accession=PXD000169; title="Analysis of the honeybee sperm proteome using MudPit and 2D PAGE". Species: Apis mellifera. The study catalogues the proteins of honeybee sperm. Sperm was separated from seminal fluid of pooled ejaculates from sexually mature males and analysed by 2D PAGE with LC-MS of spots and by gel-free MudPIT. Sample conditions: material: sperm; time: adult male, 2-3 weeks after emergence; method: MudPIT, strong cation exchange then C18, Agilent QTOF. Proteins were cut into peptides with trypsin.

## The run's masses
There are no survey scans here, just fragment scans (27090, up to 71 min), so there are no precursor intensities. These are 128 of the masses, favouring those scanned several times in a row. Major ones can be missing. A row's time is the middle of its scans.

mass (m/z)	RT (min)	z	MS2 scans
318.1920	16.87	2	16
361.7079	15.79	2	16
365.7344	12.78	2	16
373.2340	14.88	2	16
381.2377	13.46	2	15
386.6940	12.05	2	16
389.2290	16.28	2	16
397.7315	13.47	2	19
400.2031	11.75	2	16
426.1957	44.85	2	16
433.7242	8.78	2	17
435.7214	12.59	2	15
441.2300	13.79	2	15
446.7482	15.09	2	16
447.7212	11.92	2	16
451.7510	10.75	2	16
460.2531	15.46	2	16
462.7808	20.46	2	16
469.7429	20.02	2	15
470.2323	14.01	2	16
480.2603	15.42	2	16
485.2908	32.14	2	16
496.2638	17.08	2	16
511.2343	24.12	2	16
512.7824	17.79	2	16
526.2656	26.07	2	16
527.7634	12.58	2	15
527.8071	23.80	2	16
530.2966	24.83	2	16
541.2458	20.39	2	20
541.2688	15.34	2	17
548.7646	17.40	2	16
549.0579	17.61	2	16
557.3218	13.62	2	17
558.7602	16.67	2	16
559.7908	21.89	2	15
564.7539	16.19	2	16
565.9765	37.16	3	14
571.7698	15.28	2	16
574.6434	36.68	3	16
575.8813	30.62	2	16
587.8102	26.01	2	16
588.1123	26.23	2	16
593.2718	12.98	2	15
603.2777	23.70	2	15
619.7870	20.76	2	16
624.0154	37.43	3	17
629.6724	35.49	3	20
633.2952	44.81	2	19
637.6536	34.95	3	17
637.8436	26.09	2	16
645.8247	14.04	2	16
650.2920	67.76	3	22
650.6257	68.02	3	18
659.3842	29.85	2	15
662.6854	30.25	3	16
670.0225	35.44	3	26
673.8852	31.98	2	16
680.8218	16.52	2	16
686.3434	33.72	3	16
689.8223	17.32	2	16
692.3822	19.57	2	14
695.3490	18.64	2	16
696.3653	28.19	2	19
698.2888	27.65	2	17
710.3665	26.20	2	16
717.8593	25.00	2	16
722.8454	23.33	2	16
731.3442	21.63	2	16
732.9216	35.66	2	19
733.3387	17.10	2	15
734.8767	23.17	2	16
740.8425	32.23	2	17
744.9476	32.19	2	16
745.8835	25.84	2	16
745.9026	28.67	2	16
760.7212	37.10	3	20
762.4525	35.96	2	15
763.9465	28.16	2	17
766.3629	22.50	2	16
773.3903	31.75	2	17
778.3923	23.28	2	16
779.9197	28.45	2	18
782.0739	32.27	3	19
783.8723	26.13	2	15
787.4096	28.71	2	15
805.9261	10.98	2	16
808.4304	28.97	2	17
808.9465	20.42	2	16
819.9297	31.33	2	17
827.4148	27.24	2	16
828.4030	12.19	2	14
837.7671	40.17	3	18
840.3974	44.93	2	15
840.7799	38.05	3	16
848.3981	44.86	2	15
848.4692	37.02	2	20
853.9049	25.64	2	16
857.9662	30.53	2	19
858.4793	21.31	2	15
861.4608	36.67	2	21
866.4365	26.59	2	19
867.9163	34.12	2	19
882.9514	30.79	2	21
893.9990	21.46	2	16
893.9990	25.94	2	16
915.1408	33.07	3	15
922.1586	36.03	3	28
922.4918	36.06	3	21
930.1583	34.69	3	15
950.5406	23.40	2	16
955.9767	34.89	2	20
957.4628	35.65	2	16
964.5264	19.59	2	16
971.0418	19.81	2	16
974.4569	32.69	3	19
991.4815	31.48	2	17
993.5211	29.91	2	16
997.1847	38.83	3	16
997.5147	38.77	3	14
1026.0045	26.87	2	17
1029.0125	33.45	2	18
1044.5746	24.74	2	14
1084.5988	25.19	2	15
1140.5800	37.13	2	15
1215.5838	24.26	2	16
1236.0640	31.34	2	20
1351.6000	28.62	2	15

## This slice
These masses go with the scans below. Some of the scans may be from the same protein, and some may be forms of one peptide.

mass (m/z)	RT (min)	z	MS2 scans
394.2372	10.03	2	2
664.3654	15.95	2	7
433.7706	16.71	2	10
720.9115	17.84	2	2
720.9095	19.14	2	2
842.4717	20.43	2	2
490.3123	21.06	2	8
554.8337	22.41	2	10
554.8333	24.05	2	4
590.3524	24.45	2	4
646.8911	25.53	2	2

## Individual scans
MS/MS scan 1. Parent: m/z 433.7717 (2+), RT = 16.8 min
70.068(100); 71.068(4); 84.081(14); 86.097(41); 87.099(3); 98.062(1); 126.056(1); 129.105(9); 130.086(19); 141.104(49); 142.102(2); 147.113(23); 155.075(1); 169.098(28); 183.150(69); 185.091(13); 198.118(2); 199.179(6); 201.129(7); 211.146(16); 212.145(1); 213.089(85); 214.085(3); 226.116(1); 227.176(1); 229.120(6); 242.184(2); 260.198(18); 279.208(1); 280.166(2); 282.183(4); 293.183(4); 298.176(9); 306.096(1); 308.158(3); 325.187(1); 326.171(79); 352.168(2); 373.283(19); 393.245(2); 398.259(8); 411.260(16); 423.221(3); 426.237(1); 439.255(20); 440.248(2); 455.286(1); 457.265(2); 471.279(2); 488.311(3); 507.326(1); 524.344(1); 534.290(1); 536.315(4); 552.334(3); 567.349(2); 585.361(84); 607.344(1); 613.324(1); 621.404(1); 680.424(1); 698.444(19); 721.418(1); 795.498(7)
Match: APLPDILK, probability 0.99
Protein: Uncharacterized protein LOC726347 (LOC726347, A0A7M7MY95)
Peaks accounted for: 70.068 = Imm-P, 84.081 = Imm-K-NH3, 86.097 = Imm-L/I, 87.099 = Imm-L/I M+1, 129.105 = y1-H2O, 130.086 = y1-NH3, 141.104 = a2, 147.113 = y1, 169.098 = b2, 183.150 = internal-PL-CO, 185.091 = internal-PD-CO, 199.179 = internal-IL-CO, 211.146 = internal-PL, 212.145 = internal-PL M+1, 213.089 = internal-PD, 227.176 = internal-IL, 229.120 = internal-DI, 242.184 = y2-H2O, 260.198 = y2, 282.183 = b3, 293.183 = y5++, 326.171 = internal-LPD, 373.283 = y3, 398.259 = y7++, 423.221 = internal-PLPD, 439.255 = internal-LPDI, 471.279 = y4-NH3, 488.311 = y4, 536.315 = internal-PLPDI, 567.349 = y5-H2O, 585.361 = y5, 607.344 = b6, 680.424 = y6-H2O, 698.444 = y6, 795.498 = y7

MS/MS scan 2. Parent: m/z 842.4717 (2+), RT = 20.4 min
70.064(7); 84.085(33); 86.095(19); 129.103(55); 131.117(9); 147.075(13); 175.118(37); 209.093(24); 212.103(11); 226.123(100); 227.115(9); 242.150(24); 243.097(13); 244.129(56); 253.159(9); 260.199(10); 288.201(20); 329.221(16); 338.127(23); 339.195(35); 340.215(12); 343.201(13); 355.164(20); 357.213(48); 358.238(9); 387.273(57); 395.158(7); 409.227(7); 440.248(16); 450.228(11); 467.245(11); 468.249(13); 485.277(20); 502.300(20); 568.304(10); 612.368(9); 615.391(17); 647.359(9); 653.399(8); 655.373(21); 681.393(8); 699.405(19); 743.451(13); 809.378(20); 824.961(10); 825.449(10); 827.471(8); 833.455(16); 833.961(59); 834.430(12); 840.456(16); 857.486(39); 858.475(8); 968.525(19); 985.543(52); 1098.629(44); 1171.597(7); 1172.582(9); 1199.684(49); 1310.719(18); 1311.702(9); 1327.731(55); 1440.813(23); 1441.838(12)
Match: DKIQTLQNQLDVLR, probability 0.99
Protein: Uncharacterized protein LOC726347 (LOC726347, A0A7M7MY95)
Peaks accounted for: 86.095 = Imm-L/I, 175.118 = y1, 226.123 = b2-H2O, 242.150 = internal-IQ, 244.129 = b2, 288.201 = y2, 329.221 = a3, 339.195 = b3-H2O, 343.201 = internal-IQT, 357.213 = b3, 387.273 = y3, 468.249 = b4-NH3, 485.277 = b4, 502.300 = y4, 568.304 = b5-H2O, 615.391 = y5, 655.373 = y11-H2O++, 681.393 = b6-H2O, 699.405 = b6, 743.451 = y6, 827.471 = b7, 833.455 = parent-H2O++, 833.961 = parent-NH3++, 840.456 = y7-NH3, 857.486 = y7, 858.475 = y7 M+1, 968.525 = y8-NH3, 985.543 = y8, 1098.629 = y9, 1199.684 = y10, 1310.719 = y11-NH3, 1311.702 = y11-NH3 M+1, 1327.731 = y11, 1440.813 = y12, 1441.838 = y12 M+1

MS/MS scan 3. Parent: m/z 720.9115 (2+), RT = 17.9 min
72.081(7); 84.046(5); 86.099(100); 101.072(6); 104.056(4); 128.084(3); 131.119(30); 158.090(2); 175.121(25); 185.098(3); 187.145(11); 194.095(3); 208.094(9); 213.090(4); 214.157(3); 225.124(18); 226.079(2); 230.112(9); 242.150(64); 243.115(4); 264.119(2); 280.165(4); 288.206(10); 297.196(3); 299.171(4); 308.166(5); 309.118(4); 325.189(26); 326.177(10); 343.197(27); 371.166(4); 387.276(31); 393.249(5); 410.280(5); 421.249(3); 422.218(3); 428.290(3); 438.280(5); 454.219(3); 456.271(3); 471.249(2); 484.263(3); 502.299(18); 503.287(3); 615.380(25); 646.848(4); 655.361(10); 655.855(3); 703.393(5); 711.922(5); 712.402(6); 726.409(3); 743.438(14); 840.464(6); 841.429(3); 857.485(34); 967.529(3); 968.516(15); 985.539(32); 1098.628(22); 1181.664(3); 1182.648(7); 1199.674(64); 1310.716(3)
Compared with scan 2, the neutral mass is about 243.12 Da lighter. Shared peaks include scan 2's y3, y4, y5, y6, y7, y8, y9 and y10. Shifted by that mass: scan 2's b4 to 242.150 (b2 here).
Match: IQTLQNQLDVLR, probability 0.99
Protein: Uncharacterized protein LOC726347 (LOC726347, A0A7M7MY95)
Peaks accounted for: 72.081 = Imm-V, 84.046 = Imm-Q-NH3, 86.099 = Imm-L/I, 101.072 = Imm-Q, 158.090 = y1-NH3, 175.121 = y1, 214.157 = a2, 225.124 = b2-NH3, 230.112 = internal-QT, 242.150 = b2, 288.206 = y2, 325.189 = b3-H2O, 326.177 = b3-NH3, 343.197 = b3, 371.166 = internal-QNQ, 387.276 = y3, 428.290 = a4, 438.280 = b4-H2O, 456.271 = b4, 471.249 = internal-QTLQ, 484.263 = y8-H2O++, 502.299 = y4, 615.380 = y5, 655.361 = y11-H2O++, 655.855 = y11-NH3++, 711.922 = parent-H2O++, 712.402 = parent-NH3++, 726.409 = y6-NH3, 743.438 = y6, 840.464 = y7-NH3, 857.485 = y7, 967.529 = y8-H2O, 968.516 = y8-NH3, 985.539 = y8, 1098.628 = y9, 1181.664 = y10-H2O, 1182.648 = y10-NH3, 1199.674 = y10, 1310.716 = y11-NH3

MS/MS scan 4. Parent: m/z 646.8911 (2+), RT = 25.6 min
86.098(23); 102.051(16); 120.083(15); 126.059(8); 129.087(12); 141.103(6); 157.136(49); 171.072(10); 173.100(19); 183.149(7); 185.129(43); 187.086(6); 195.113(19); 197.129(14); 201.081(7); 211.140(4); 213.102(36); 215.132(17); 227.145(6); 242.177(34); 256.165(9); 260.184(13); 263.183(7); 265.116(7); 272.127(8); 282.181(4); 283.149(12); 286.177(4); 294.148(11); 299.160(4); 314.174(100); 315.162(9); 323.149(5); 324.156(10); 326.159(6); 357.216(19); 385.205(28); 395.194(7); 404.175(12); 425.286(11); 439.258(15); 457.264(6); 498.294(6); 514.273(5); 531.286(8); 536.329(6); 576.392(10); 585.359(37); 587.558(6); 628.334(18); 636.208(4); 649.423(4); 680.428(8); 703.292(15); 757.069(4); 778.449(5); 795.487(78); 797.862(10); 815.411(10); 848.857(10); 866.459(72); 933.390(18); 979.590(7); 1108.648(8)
Match: LAELAPLPDILK, probability 0.90
Protein: Uncharacterized protein LOC726347 (LOC726347, A0A7M7MY95)
Peaks accounted for: 86.098 = Imm-L/I, 157.136 = a2, 185.129 = b2, 282.181 = internal-LAP, 286.177 = a3, 314.174 = b3, 385.205 = internal-AELA, 439.258 = internal-LPDI, 498.294 = b5, 585.359 = y5, 680.428 = y6-H2O, 778.449 = y7-NH3, 795.487 = y7, 979.590 = y9, 1108.648 = y10

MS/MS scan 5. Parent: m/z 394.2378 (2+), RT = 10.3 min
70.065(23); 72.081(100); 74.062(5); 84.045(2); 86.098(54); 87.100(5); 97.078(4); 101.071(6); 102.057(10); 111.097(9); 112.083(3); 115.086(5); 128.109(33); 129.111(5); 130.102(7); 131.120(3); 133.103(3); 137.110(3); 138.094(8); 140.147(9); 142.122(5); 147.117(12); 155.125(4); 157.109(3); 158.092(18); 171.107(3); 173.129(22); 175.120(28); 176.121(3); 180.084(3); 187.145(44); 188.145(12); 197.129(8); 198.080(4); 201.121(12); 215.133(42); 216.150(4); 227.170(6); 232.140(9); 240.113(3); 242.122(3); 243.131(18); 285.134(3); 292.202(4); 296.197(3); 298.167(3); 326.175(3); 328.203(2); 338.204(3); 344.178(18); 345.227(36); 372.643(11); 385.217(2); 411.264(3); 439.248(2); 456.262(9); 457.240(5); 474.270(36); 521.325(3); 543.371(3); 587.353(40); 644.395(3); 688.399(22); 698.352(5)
Match: VTLEIGR, probability 0.99
Protein: Uncharacterized protein LOC726347 (LOC726347, A0A7M7MY95)
Peaks accounted for: 72.081 = Imm-V, 74.062 = Imm-T, 84.045 = Imm-E-H2O, 86.098 = Imm-L/I, 87.100 = Imm-L/I M+1, 102.057 = Imm-E, 129.111 = Imm-R, 157.109 = y1-H2O, 158.092 = y1-NH3, 173.129 = a2, 175.120 = y1, 176.121 = y1 M+1, 201.121 = b2, 232.140 = y2, 243.131 = internal-LE, 296.197 = b3-H2O, 326.175 = internal-TLE-H2O, 328.203 = y3-NH3, 344.178 = internal-TLE, 345.227 = y3, 456.262 = y4-H2O, 457.240 = y4-NH3, 474.270 = y4, 587.353 = y5, 688.399 = y6

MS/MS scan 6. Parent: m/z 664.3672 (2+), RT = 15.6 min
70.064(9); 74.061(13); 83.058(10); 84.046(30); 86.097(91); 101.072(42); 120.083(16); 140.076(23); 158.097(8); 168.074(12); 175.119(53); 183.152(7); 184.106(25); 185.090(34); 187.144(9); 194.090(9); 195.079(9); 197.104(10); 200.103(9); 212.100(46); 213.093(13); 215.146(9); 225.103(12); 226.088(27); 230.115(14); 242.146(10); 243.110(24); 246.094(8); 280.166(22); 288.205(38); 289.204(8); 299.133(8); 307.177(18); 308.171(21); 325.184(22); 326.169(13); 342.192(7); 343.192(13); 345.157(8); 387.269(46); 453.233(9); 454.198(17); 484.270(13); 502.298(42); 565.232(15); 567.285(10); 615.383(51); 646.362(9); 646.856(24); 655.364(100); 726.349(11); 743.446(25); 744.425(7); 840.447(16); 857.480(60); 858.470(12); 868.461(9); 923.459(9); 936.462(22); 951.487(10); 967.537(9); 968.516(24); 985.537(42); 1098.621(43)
Compared with scan 3, this peptide measures about 113.09 Da lighter. The peaks in common include scan 3's y2, y3, y4, y5, y6, y7, y8 and y9. Shifted by that mass: that scan's b3 to 230.115 (b2 here).
Match: QTLQNQLDVLR, probability 0.99
Protein: Uncharacterized protein LOC726347 (LOC726347, A0A7M7MY95)
Peaks accounted for: 74.061 = Imm-T, 84.046 = Imm-Q-NH3, 86.097 = Imm-L/I, 101.072 = a1, 158.097 = y1-NH3, 175.119 = y1, 212.100 = b2-H2O, 213.093 = b2-NH3, 230.115 = b2, 242.146 = internal-LQ, 243.110 = internal-QN, 288.205 = y2, 289.204 = y2 M+1, 325.184 = b3-H2O, 326.169 = b3-NH3, 343.192 = b3, 387.269 = y3, 453.233 = b4-H2O, 502.298 = y4, 567.285 = b5-H2O, 615.383 = y5, 655.364 = parent-H2O++, 743.446 = y6, 840.447 = y7-NH3, 857.480 = y7, 858.470 = y7 M+1, 923.459 = b8-H2O, 967.537 = y8-H2O, 968.516 = y8-NH3, 985.537 = y8, 1098.621 = y9

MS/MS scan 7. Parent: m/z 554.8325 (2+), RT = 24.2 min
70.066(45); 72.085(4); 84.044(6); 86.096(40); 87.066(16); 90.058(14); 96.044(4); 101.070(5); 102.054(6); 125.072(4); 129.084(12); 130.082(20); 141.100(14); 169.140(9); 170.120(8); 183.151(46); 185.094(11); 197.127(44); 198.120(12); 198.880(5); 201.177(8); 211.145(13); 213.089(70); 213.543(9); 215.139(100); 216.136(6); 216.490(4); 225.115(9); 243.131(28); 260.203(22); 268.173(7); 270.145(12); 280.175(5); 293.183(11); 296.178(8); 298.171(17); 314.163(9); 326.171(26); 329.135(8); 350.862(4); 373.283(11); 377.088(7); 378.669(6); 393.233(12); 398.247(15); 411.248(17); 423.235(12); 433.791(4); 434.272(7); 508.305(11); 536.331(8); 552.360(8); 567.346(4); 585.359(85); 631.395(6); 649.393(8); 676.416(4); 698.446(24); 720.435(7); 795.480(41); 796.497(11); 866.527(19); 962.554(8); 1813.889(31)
Relative to scan 1, the neutral mass is about 242.12 Da heavier. Shared peaks include that scan's y2, y3, y5, y5++, y6 and y7.
Match: ELAPLPDILK, probability 0.99
Protein: Uncharacterized protein LOC726347 (LOC726347, A0A7M7MY95)
Peaks accounted for: 70.066 = Imm-P, 84.044 = Imm-E-H2O, 86.096 = Imm-L/I, 102.054 = a1, 130.082 = y1-NH3, 183.151 = internal-PL-CO, 185.094 = internal-PD-CO, 211.145 = internal-PL, 213.089 = internal-PD, 215.139 = a2, 225.115 = b2-H2O, 243.131 = b2, 260.203 = y2, 293.183 = y5++, 314.163 = b3, 326.171 = internal-LPD, 373.283 = y3, 398.247 = y7++, 567.346 = y5-H2O, 585.359 = y5, 649.393 = internal-PLPDIL, 698.446 = y6, 795.480 = y7, 866.527 = y8, 962.554 = b9

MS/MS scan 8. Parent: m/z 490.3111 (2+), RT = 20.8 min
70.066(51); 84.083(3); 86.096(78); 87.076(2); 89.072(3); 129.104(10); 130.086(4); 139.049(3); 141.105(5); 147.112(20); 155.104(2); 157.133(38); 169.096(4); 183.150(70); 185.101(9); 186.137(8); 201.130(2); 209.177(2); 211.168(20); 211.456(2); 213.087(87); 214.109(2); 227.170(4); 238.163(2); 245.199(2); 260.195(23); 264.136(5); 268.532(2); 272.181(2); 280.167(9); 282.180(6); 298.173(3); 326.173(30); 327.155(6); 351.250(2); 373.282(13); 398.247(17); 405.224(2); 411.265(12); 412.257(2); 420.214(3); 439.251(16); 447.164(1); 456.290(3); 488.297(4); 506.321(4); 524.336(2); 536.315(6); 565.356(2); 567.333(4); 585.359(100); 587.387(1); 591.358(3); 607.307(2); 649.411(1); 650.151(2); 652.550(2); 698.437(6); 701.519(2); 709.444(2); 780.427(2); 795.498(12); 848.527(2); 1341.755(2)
Relative to scan 1, this peptide measures about 113.08 Da heavier. Shared peaks include scan 1's y1, y2, y3, y5, y6 and y7. Moved by the same mass: scan 1's b2 to 282.180 (b3 here).
Match: LAPLPDILK, probability 0.99
Protein: Uncharacterized protein LOC726347 (LOC726347, A0A7M7MY95)
Peaks accounted for: 70.066 = Imm-P, 84.083 = Imm-K-NH3, 86.096 = Imm-L/I, 129.104 = y1-H2O, 130.086 = y1-NH3, 147.112 = y1, 157.133 = a2, 169.096 = internal-AP, 213.087 = internal-PD, 227.170 = internal-IL, 260.195 = y2, 282.180 = b3, 326.173 = internal-LPD, 373.282 = y3, 398.247 = y7++, 439.251 = internal-LPDI, 488.297 = y4, 567.333 = y5-H2O, 585.359 = y5, 698.437 = y6, 795.498 = y7, 848.527 = y8-H2O

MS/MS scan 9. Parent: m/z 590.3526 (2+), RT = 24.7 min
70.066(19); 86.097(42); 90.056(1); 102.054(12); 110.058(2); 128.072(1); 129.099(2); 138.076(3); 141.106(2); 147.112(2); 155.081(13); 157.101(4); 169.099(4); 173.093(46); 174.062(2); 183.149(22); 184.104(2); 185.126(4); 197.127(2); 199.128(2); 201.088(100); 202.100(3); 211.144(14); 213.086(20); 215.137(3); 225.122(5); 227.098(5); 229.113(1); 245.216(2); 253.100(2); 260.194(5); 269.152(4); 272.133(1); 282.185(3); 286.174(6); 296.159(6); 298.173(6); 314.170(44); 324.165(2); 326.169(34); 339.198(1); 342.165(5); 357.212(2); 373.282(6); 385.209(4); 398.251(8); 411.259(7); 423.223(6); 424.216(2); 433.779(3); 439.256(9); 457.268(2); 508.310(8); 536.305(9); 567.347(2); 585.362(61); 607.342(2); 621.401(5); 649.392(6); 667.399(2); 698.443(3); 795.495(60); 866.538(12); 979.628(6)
Relative to scan 7, the neutral mass is about 71.04 Da heavier. Recurring here: that scan's y3, y5, y6, y7, y7++ and y8. Shifted by that mass: that scan's b2 to 314.170 (b3 here), b3 to 385.209 (b4 here).
Match: AELAPLPDILK, probability 0.99
Protein: Uncharacterized protein LOC726347 (LOC726347, A0A7M7MY95)
Peaks accounted for: 70.066 = Imm-P, 86.097 = Imm-L/I, 102.054 = Imm-E, 141.106 = internal-AP-CO, 147.112 = y1, 169.099 = internal-AP, 173.093 = a2, 183.149 = internal-PL-CO, 185.126 = internal-LA, 201.088 = b2, 211.144 = internal-PL, 213.086 = internal-PD, 260.194 = y2, 282.185 = internal-LAP, 286.174 = a3, 296.159 = b3-H2O, 314.170 = b3, 326.169 = internal-LPD, 357.212 = a4, 373.282 = y3, 385.209 = b4, 398.251 = y7++, 423.223 = internal-PLPD, 433.779 = y8++, 439.256 = internal-LPDI, 536.305 = internal-PLPDI, 567.347 = y5-H2O, 585.362 = y5, 649.392 = internal-PLPDIL, 698.443 = y6, 795.495 = y7, 866.538 = y8, 979.628 = y9

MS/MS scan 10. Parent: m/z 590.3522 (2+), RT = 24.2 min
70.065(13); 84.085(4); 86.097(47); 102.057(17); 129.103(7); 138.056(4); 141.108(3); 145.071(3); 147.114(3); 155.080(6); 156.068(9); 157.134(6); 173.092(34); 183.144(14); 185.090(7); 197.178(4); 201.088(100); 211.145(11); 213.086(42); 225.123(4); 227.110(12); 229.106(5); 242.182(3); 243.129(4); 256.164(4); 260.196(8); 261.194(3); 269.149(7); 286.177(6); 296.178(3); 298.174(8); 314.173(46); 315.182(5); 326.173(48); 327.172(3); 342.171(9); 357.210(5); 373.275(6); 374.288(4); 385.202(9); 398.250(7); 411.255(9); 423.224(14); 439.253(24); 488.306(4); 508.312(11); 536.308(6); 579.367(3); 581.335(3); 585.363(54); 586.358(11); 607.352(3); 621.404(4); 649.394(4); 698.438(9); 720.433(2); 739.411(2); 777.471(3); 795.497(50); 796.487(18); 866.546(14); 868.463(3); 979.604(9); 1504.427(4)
The same precursor as scan 9. The peaks in common include scan 9's y1, y2, y3, y5, y6, y7, y7++ and y8.
Match: AELAPLPDILK, probability 0.99
Protein: Uncharacterized protein LOC726347 (LOC726347, A0A7M7MY95)
Peaks accounted for: 70.065 = Imm-P, 86.097 = Imm-L/I, 102.057 = Imm-E, 129.103 = y1-H2O, 147.114 = y1, 173.092 = a2, 185.090 = internal-PD-CO, 201.088 = b2, 211.145 = internal-PL, 213.086 = internal-PD, 225.123 = internal-EL-H2O, 242.182 = y2-H2O, 243.129 = internal-EL, 260.196 = y2, 286.177 = a3, 314.173 = b3, 315.182 = b3 M+1, 326.173 = internal-LPD, 327.172 = internal-LPD M+1, 357.210 = a4, 373.275 = y3, 385.202 = b4, 398.250 = y7++, 423.224 = internal-PLPD, 439.253 = internal-LPDI, 488.306 = y4, 536.308 = internal-PLPDI, 581.335 = parent-H2O++, 585.363 = y5, 586.358 = y5 M+1, 649.394 = internal-PLPDIL, 698.438 = y6, 777.471 = y7-H2O, 795.497 = y7, 866.546 = y8, 979.604 = y9

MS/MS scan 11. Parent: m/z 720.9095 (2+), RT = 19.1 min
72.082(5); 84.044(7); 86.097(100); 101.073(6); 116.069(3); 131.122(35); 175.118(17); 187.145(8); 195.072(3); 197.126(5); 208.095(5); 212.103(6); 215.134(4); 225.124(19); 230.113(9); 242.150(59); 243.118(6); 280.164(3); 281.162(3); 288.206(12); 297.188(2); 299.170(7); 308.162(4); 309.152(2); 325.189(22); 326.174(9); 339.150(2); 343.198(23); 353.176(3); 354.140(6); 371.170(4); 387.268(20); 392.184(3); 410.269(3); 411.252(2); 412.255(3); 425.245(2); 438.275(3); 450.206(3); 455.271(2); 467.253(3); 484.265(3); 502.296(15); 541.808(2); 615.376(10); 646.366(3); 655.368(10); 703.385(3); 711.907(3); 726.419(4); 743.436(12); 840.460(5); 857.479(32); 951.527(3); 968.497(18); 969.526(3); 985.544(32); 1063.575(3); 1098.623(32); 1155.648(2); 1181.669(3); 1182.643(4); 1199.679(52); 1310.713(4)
Same precursor as scan 3. Recurring here: that scan's y3, y4, y5, y6, y7, y8, y9 and y10.
Match: IQTLQNQLDVLR, probability 0.99
Protein: Uncharacterized protein LOC726347 (LOC726347, A0A7M7MY95)
Peaks accounted for: 72.082 = Imm-V, 84.044 = Imm-Q-NH3, 86.097 = Imm-L/I, 101.073 = Imm-Q, 175.118 = y1, 187.145 = internal-TL-CO, 197.126 = internal-TL-H2O, 212.103 = internal-QT-H2O, 215.134 = internal-TL, 225.124 = b2-NH3, 230.113 = internal-QT, 242.150 = b2, 288.206 = y2, 325.189 = b3-H2O, 326.174 = b3-NH3, 343.198 = b3, 371.170 = internal-QNQ, 387.268 = y3, 438.275 = b4-H2O, 484.265 = y8-H2O++, 502.296 = y4, 615.376 = y5, 655.368 = y11-H2O++, 711.907 = parent-H2O++, 726.419 = y6-NH3, 743.436 = y6, 840.460 = y7-NH3, 857.479 = y7, 968.497 = y8-NH3, 985.544 = y8, 1098.623 = y9, 1181.669 = y10-H2O, 1182.643 = y10-NH3, 1199.679 = y10, 1310.713 = y11-NH3

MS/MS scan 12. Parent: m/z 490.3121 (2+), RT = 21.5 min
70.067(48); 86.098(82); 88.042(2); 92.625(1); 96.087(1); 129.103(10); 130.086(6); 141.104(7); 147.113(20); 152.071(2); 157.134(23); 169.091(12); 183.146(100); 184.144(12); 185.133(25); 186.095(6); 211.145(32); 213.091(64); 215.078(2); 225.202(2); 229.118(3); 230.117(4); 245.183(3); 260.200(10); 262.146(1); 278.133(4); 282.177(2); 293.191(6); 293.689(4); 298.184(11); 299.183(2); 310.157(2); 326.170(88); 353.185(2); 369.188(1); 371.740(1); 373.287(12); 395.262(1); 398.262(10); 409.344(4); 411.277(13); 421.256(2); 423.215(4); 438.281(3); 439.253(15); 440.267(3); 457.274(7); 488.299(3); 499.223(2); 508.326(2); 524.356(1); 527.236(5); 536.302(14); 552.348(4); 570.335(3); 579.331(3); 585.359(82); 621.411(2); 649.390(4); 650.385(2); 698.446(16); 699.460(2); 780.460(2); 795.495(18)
The same precursor as scan 8. The peaks in common include scan 8's b3, y1, y2, y3, y4, y5, y6 and y7.
Match: LAPLPDILK, probability 0.99
Protein: Uncharacterized protein LOC726347 (LOC726347, A0A7M7MY95)
Peaks accounted for: 70.067 = Imm-P, 86.098 = Imm-L/I, 88.042 = Imm-D, 129.103 = y1-H2O, 130.086 = y1-NH3, 147.113 = y1, 157.134 = a2, 183.146 = internal-PL-CO, 185.133 = b2, 211.145 = internal-PL, 213.091 = internal-PD, 229.118 = internal-DI, 260.200 = y2, 282.177 = b3, 293.191 = y5++, 293.689 = y5++ M+1, 326.170 = internal-LPD, 373.287 = y3, 395.262 = b4, 398.262 = y7++, 439.253 = internal-LPDI, 488.299 = y4, 536.302 = internal-PLPDI, 585.359 = y5, 649.390 = internal-PLPDIL, 650.385 = internal-PLPDIL M+1, 698.446 = y6, 699.460 = y6 M+1, 795.495 = y7

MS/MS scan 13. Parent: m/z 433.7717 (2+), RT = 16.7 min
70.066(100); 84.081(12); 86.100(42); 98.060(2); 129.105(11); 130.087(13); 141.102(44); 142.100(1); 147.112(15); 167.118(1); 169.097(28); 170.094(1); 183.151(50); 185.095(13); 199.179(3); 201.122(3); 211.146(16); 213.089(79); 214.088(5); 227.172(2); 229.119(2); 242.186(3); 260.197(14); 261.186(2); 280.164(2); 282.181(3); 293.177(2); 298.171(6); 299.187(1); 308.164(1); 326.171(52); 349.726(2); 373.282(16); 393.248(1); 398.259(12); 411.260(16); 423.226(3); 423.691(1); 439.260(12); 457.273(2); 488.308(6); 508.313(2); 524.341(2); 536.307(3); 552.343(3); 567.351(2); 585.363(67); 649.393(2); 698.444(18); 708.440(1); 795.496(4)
The same precursor as scan 1 and at about the same time. Recurring here: scan 1's b3, y1, y2, y3, y4, y5, y6 and y7.
Match: APLPDILK, probability 0.99
Protein: Uncharacterized protein LOC726347 (LOC726347, A0A7M7MY95)
Peaks accounted for: 70.066 = Imm-P, 84.081 = Imm-K-NH3, 129.105 = y1-H2O, 130.087 = y1-NH3, 141.102 = a2, 147.112 = y1, 169.097 = b2, 183.151 = internal-PL-CO, 185.095 = internal-PD-CO, 199.179 = internal-IL-CO, 201.122 = internal-DI-CO, 211.146 = internal-PL, 213.089 = internal-PD, 227.172 = internal-IL, 229.119 = internal-DI, 242.186 = y2-H2O, 260.197 = y2, 282.181 = b3, 326.171 = internal-LPD, 349.726 = y6++, 373.282 = y3, 423.226 = internal-PLPD, 439.260 = internal-LPDI, 488.308 = y4, 536.307 = internal-PLPDI, 567.351 = y5-H2O, 585.363 = y5, 649.393 = internal-PLPDIL, 698.444 = y6, 795.496 = y7

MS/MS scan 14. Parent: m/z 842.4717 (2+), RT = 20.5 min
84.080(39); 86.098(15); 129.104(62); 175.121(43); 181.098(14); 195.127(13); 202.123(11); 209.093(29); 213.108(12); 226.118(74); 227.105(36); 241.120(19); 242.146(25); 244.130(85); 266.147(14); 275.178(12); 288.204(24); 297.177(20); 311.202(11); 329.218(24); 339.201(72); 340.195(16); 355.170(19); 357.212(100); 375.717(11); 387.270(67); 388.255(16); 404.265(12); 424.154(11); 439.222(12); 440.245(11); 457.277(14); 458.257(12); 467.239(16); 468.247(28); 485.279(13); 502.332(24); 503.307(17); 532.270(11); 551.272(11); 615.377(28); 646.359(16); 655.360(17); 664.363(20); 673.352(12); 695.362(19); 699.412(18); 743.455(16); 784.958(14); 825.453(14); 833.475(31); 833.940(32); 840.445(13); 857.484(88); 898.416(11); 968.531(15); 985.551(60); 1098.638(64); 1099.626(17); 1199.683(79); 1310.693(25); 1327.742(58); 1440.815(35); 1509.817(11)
Same precursor as scan 2 and at about the same time. The peaks in common include scan 2's y5, y6, y7, y8, y9, y10, y11 and y12.
Match: DKIQTLQNQLDVLR, probability 0.99
Protein: Uncharacterized protein LOC726347 (LOC726347, A0A7M7MY95)
Peaks accounted for: 84.080 = Imm-K-NH3, 86.098 = Imm-L/I, 175.121 = y1, 226.118 = b2-H2O, 227.105 = b2-NH3, 242.146 = internal-IQ, 244.130 = b2, 288.204 = y2, 329.218 = a3, 339.201 = b3-H2O, 340.195 = b3-NH3, 357.212 = b3, 387.270 = y3, 457.277 = a4, 468.247 = b4-NH3, 485.279 = b4, 615.377 = y5, 655.360 = y11-H2O++, 664.363 = y11++, 699.412 = b6, 743.455 = y6, 784.958 = y13++, 833.475 = parent-H2O++, 833.940 = parent-NH3++, 840.445 = y7-NH3, 857.484 = y7, 968.531 = y8-NH3, 985.551 = y8, 1098.638 = y9, 1099.626 = y9 M+1, 1199.683 = y10, 1310.693 = y11-NH3, 1327.742 = y11, 1440.815 = y12, 1509.817 = b13

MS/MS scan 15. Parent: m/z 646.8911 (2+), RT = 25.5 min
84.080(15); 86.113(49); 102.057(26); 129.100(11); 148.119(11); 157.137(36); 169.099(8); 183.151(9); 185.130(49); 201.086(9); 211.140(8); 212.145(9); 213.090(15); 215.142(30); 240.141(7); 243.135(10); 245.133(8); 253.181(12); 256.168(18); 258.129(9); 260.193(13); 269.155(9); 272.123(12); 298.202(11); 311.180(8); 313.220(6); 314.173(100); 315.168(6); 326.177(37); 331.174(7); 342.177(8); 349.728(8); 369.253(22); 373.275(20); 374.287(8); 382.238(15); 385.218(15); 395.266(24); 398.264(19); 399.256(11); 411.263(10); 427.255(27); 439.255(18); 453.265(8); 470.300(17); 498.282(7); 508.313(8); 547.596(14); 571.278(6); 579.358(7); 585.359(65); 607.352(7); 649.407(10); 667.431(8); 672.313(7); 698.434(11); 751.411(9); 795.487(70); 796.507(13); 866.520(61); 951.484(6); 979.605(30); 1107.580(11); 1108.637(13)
Same precursor as scan 4 and at about the same time. Shared peaks include scan 4's b2, b3, b5, y5, y7, y9 and y10.
Match: LAELAPLPDILK, probability 0.99
Protein: Uncharacterized protein LOC726347 (LOC726347, A0A7M7MY95)
Peaks accounted for: 84.080 = Imm-K-NH3, 102.057 = Imm-E, 129.100 = y1-H2O, 157.137 = a2, 185.130 = b2, 201.086 = internal-AE, 211.140 = internal-PL, 243.135 = internal-EL, 260.193 = y2, 314.173 = b3, 349.728 = y6++, 373.275 = y3, 395.266 = internal-LAPL, 398.264 = y7++, 399.256 = a4, 427.255 = b4, 439.255 = internal-LPDI, 470.300 = y4-H2O, 498.282 = b5, 585.359 = y5, 698.434 = y6, 795.487 = y7, 866.520 = y8, 979.605 = y9, 1108.637 = y10

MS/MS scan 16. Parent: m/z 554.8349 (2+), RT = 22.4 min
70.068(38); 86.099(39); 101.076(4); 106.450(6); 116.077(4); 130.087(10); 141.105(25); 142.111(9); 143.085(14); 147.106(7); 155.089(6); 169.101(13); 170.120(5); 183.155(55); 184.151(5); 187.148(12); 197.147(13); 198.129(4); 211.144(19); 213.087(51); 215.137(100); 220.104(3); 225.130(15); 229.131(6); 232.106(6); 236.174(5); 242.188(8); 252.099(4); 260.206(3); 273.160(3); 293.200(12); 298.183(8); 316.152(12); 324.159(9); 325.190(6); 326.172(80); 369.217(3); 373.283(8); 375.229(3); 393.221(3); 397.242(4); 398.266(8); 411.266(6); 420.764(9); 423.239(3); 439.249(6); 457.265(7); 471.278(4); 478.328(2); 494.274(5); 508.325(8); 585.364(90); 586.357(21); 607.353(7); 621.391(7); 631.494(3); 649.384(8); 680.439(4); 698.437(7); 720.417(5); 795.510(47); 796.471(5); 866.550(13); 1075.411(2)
Same precursor as scan 7, but 2 min earlier. Recurring here: scan 7's y2, y3, y5 and y6.
Match: ELAPLPDILK, probability 0.99
Protein: Uncharacterized protein LOC726347 (LOC726347, A0A7M7MY95)
Peaks accounted for: 70.068 = Imm-P, 86.099 = Imm-L/I, 130.087 = y1-NH3, 141.105 = internal-AP-CO, 169.101 = internal-AP, 183.155 = internal-PL-CO, 211.144 = internal-PL, 213.087 = internal-PD, 215.137 = a2, 225.130 = b2-H2O, 242.188 = y2-H2O, 260.206 = y2, 293.200 = y5++, 326.172 = internal-LPD, 373.283 = y3, 393.221 = b4-H2O, 398.266 = y7++, 471.278 = y4-NH3, 585.364 = y5, 586.357 = y5 M+1, 621.391 = b6, 680.439 = y6-H2O, 698.437 = y6, 795.510 = y7, 866.550 = y8

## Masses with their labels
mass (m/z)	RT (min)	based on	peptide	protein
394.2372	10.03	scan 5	VTLEIGR	Uncharacterized protein LOC726347 (A0A7M7MY95)
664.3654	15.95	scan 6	QTLQNQLDVLR	Uncharacterized protein LOC726347 (A0A7M7MY95)
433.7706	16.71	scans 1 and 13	APLPDILK	Uncharacterized protein LOC726347 (A0A7M7MY95)
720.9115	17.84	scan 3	IQTLQNQLDVLR	Uncharacterized protein LOC726347 (A0A7M7MY95)
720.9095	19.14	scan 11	IQTLQNQLDVLR	Uncharacterized protein LOC726347 (A0A7M7MY95)
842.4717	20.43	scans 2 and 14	DKIQTLQNQLDVLR	Uncharacterized protein LOC726347 (A0A7M7MY95)
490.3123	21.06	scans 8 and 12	LAPLPDILK	Uncharacterized protein LOC726347 (A0A7M7MY95)
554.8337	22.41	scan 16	ELAPLPDILK	Uncharacterized protein LOC726347 (A0A7M7MY95)
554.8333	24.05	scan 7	ELAPLPDILK	Uncharacterized protein LOC726347 (A0A7M7MY95)
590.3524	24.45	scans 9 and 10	AELAPLPDILK	Uncharacterized protein LOC726347 (A0A7M7MY95)
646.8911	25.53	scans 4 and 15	LAELAPLPDILK	Uncharacterized protein LOC726347 (A0A7M7MY95)

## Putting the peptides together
- Scans 1, 2, 3, 4, 5, 6, 7, 8, 9, 10, 11, 12, 13, 14, 15 and 16: 9 peptides of Uncharacterized protein LOC726347 (LOC726347, A0A7M7MY95). These scans cover residues 913-919, 928-939 and 971-984 of its 1169 residues.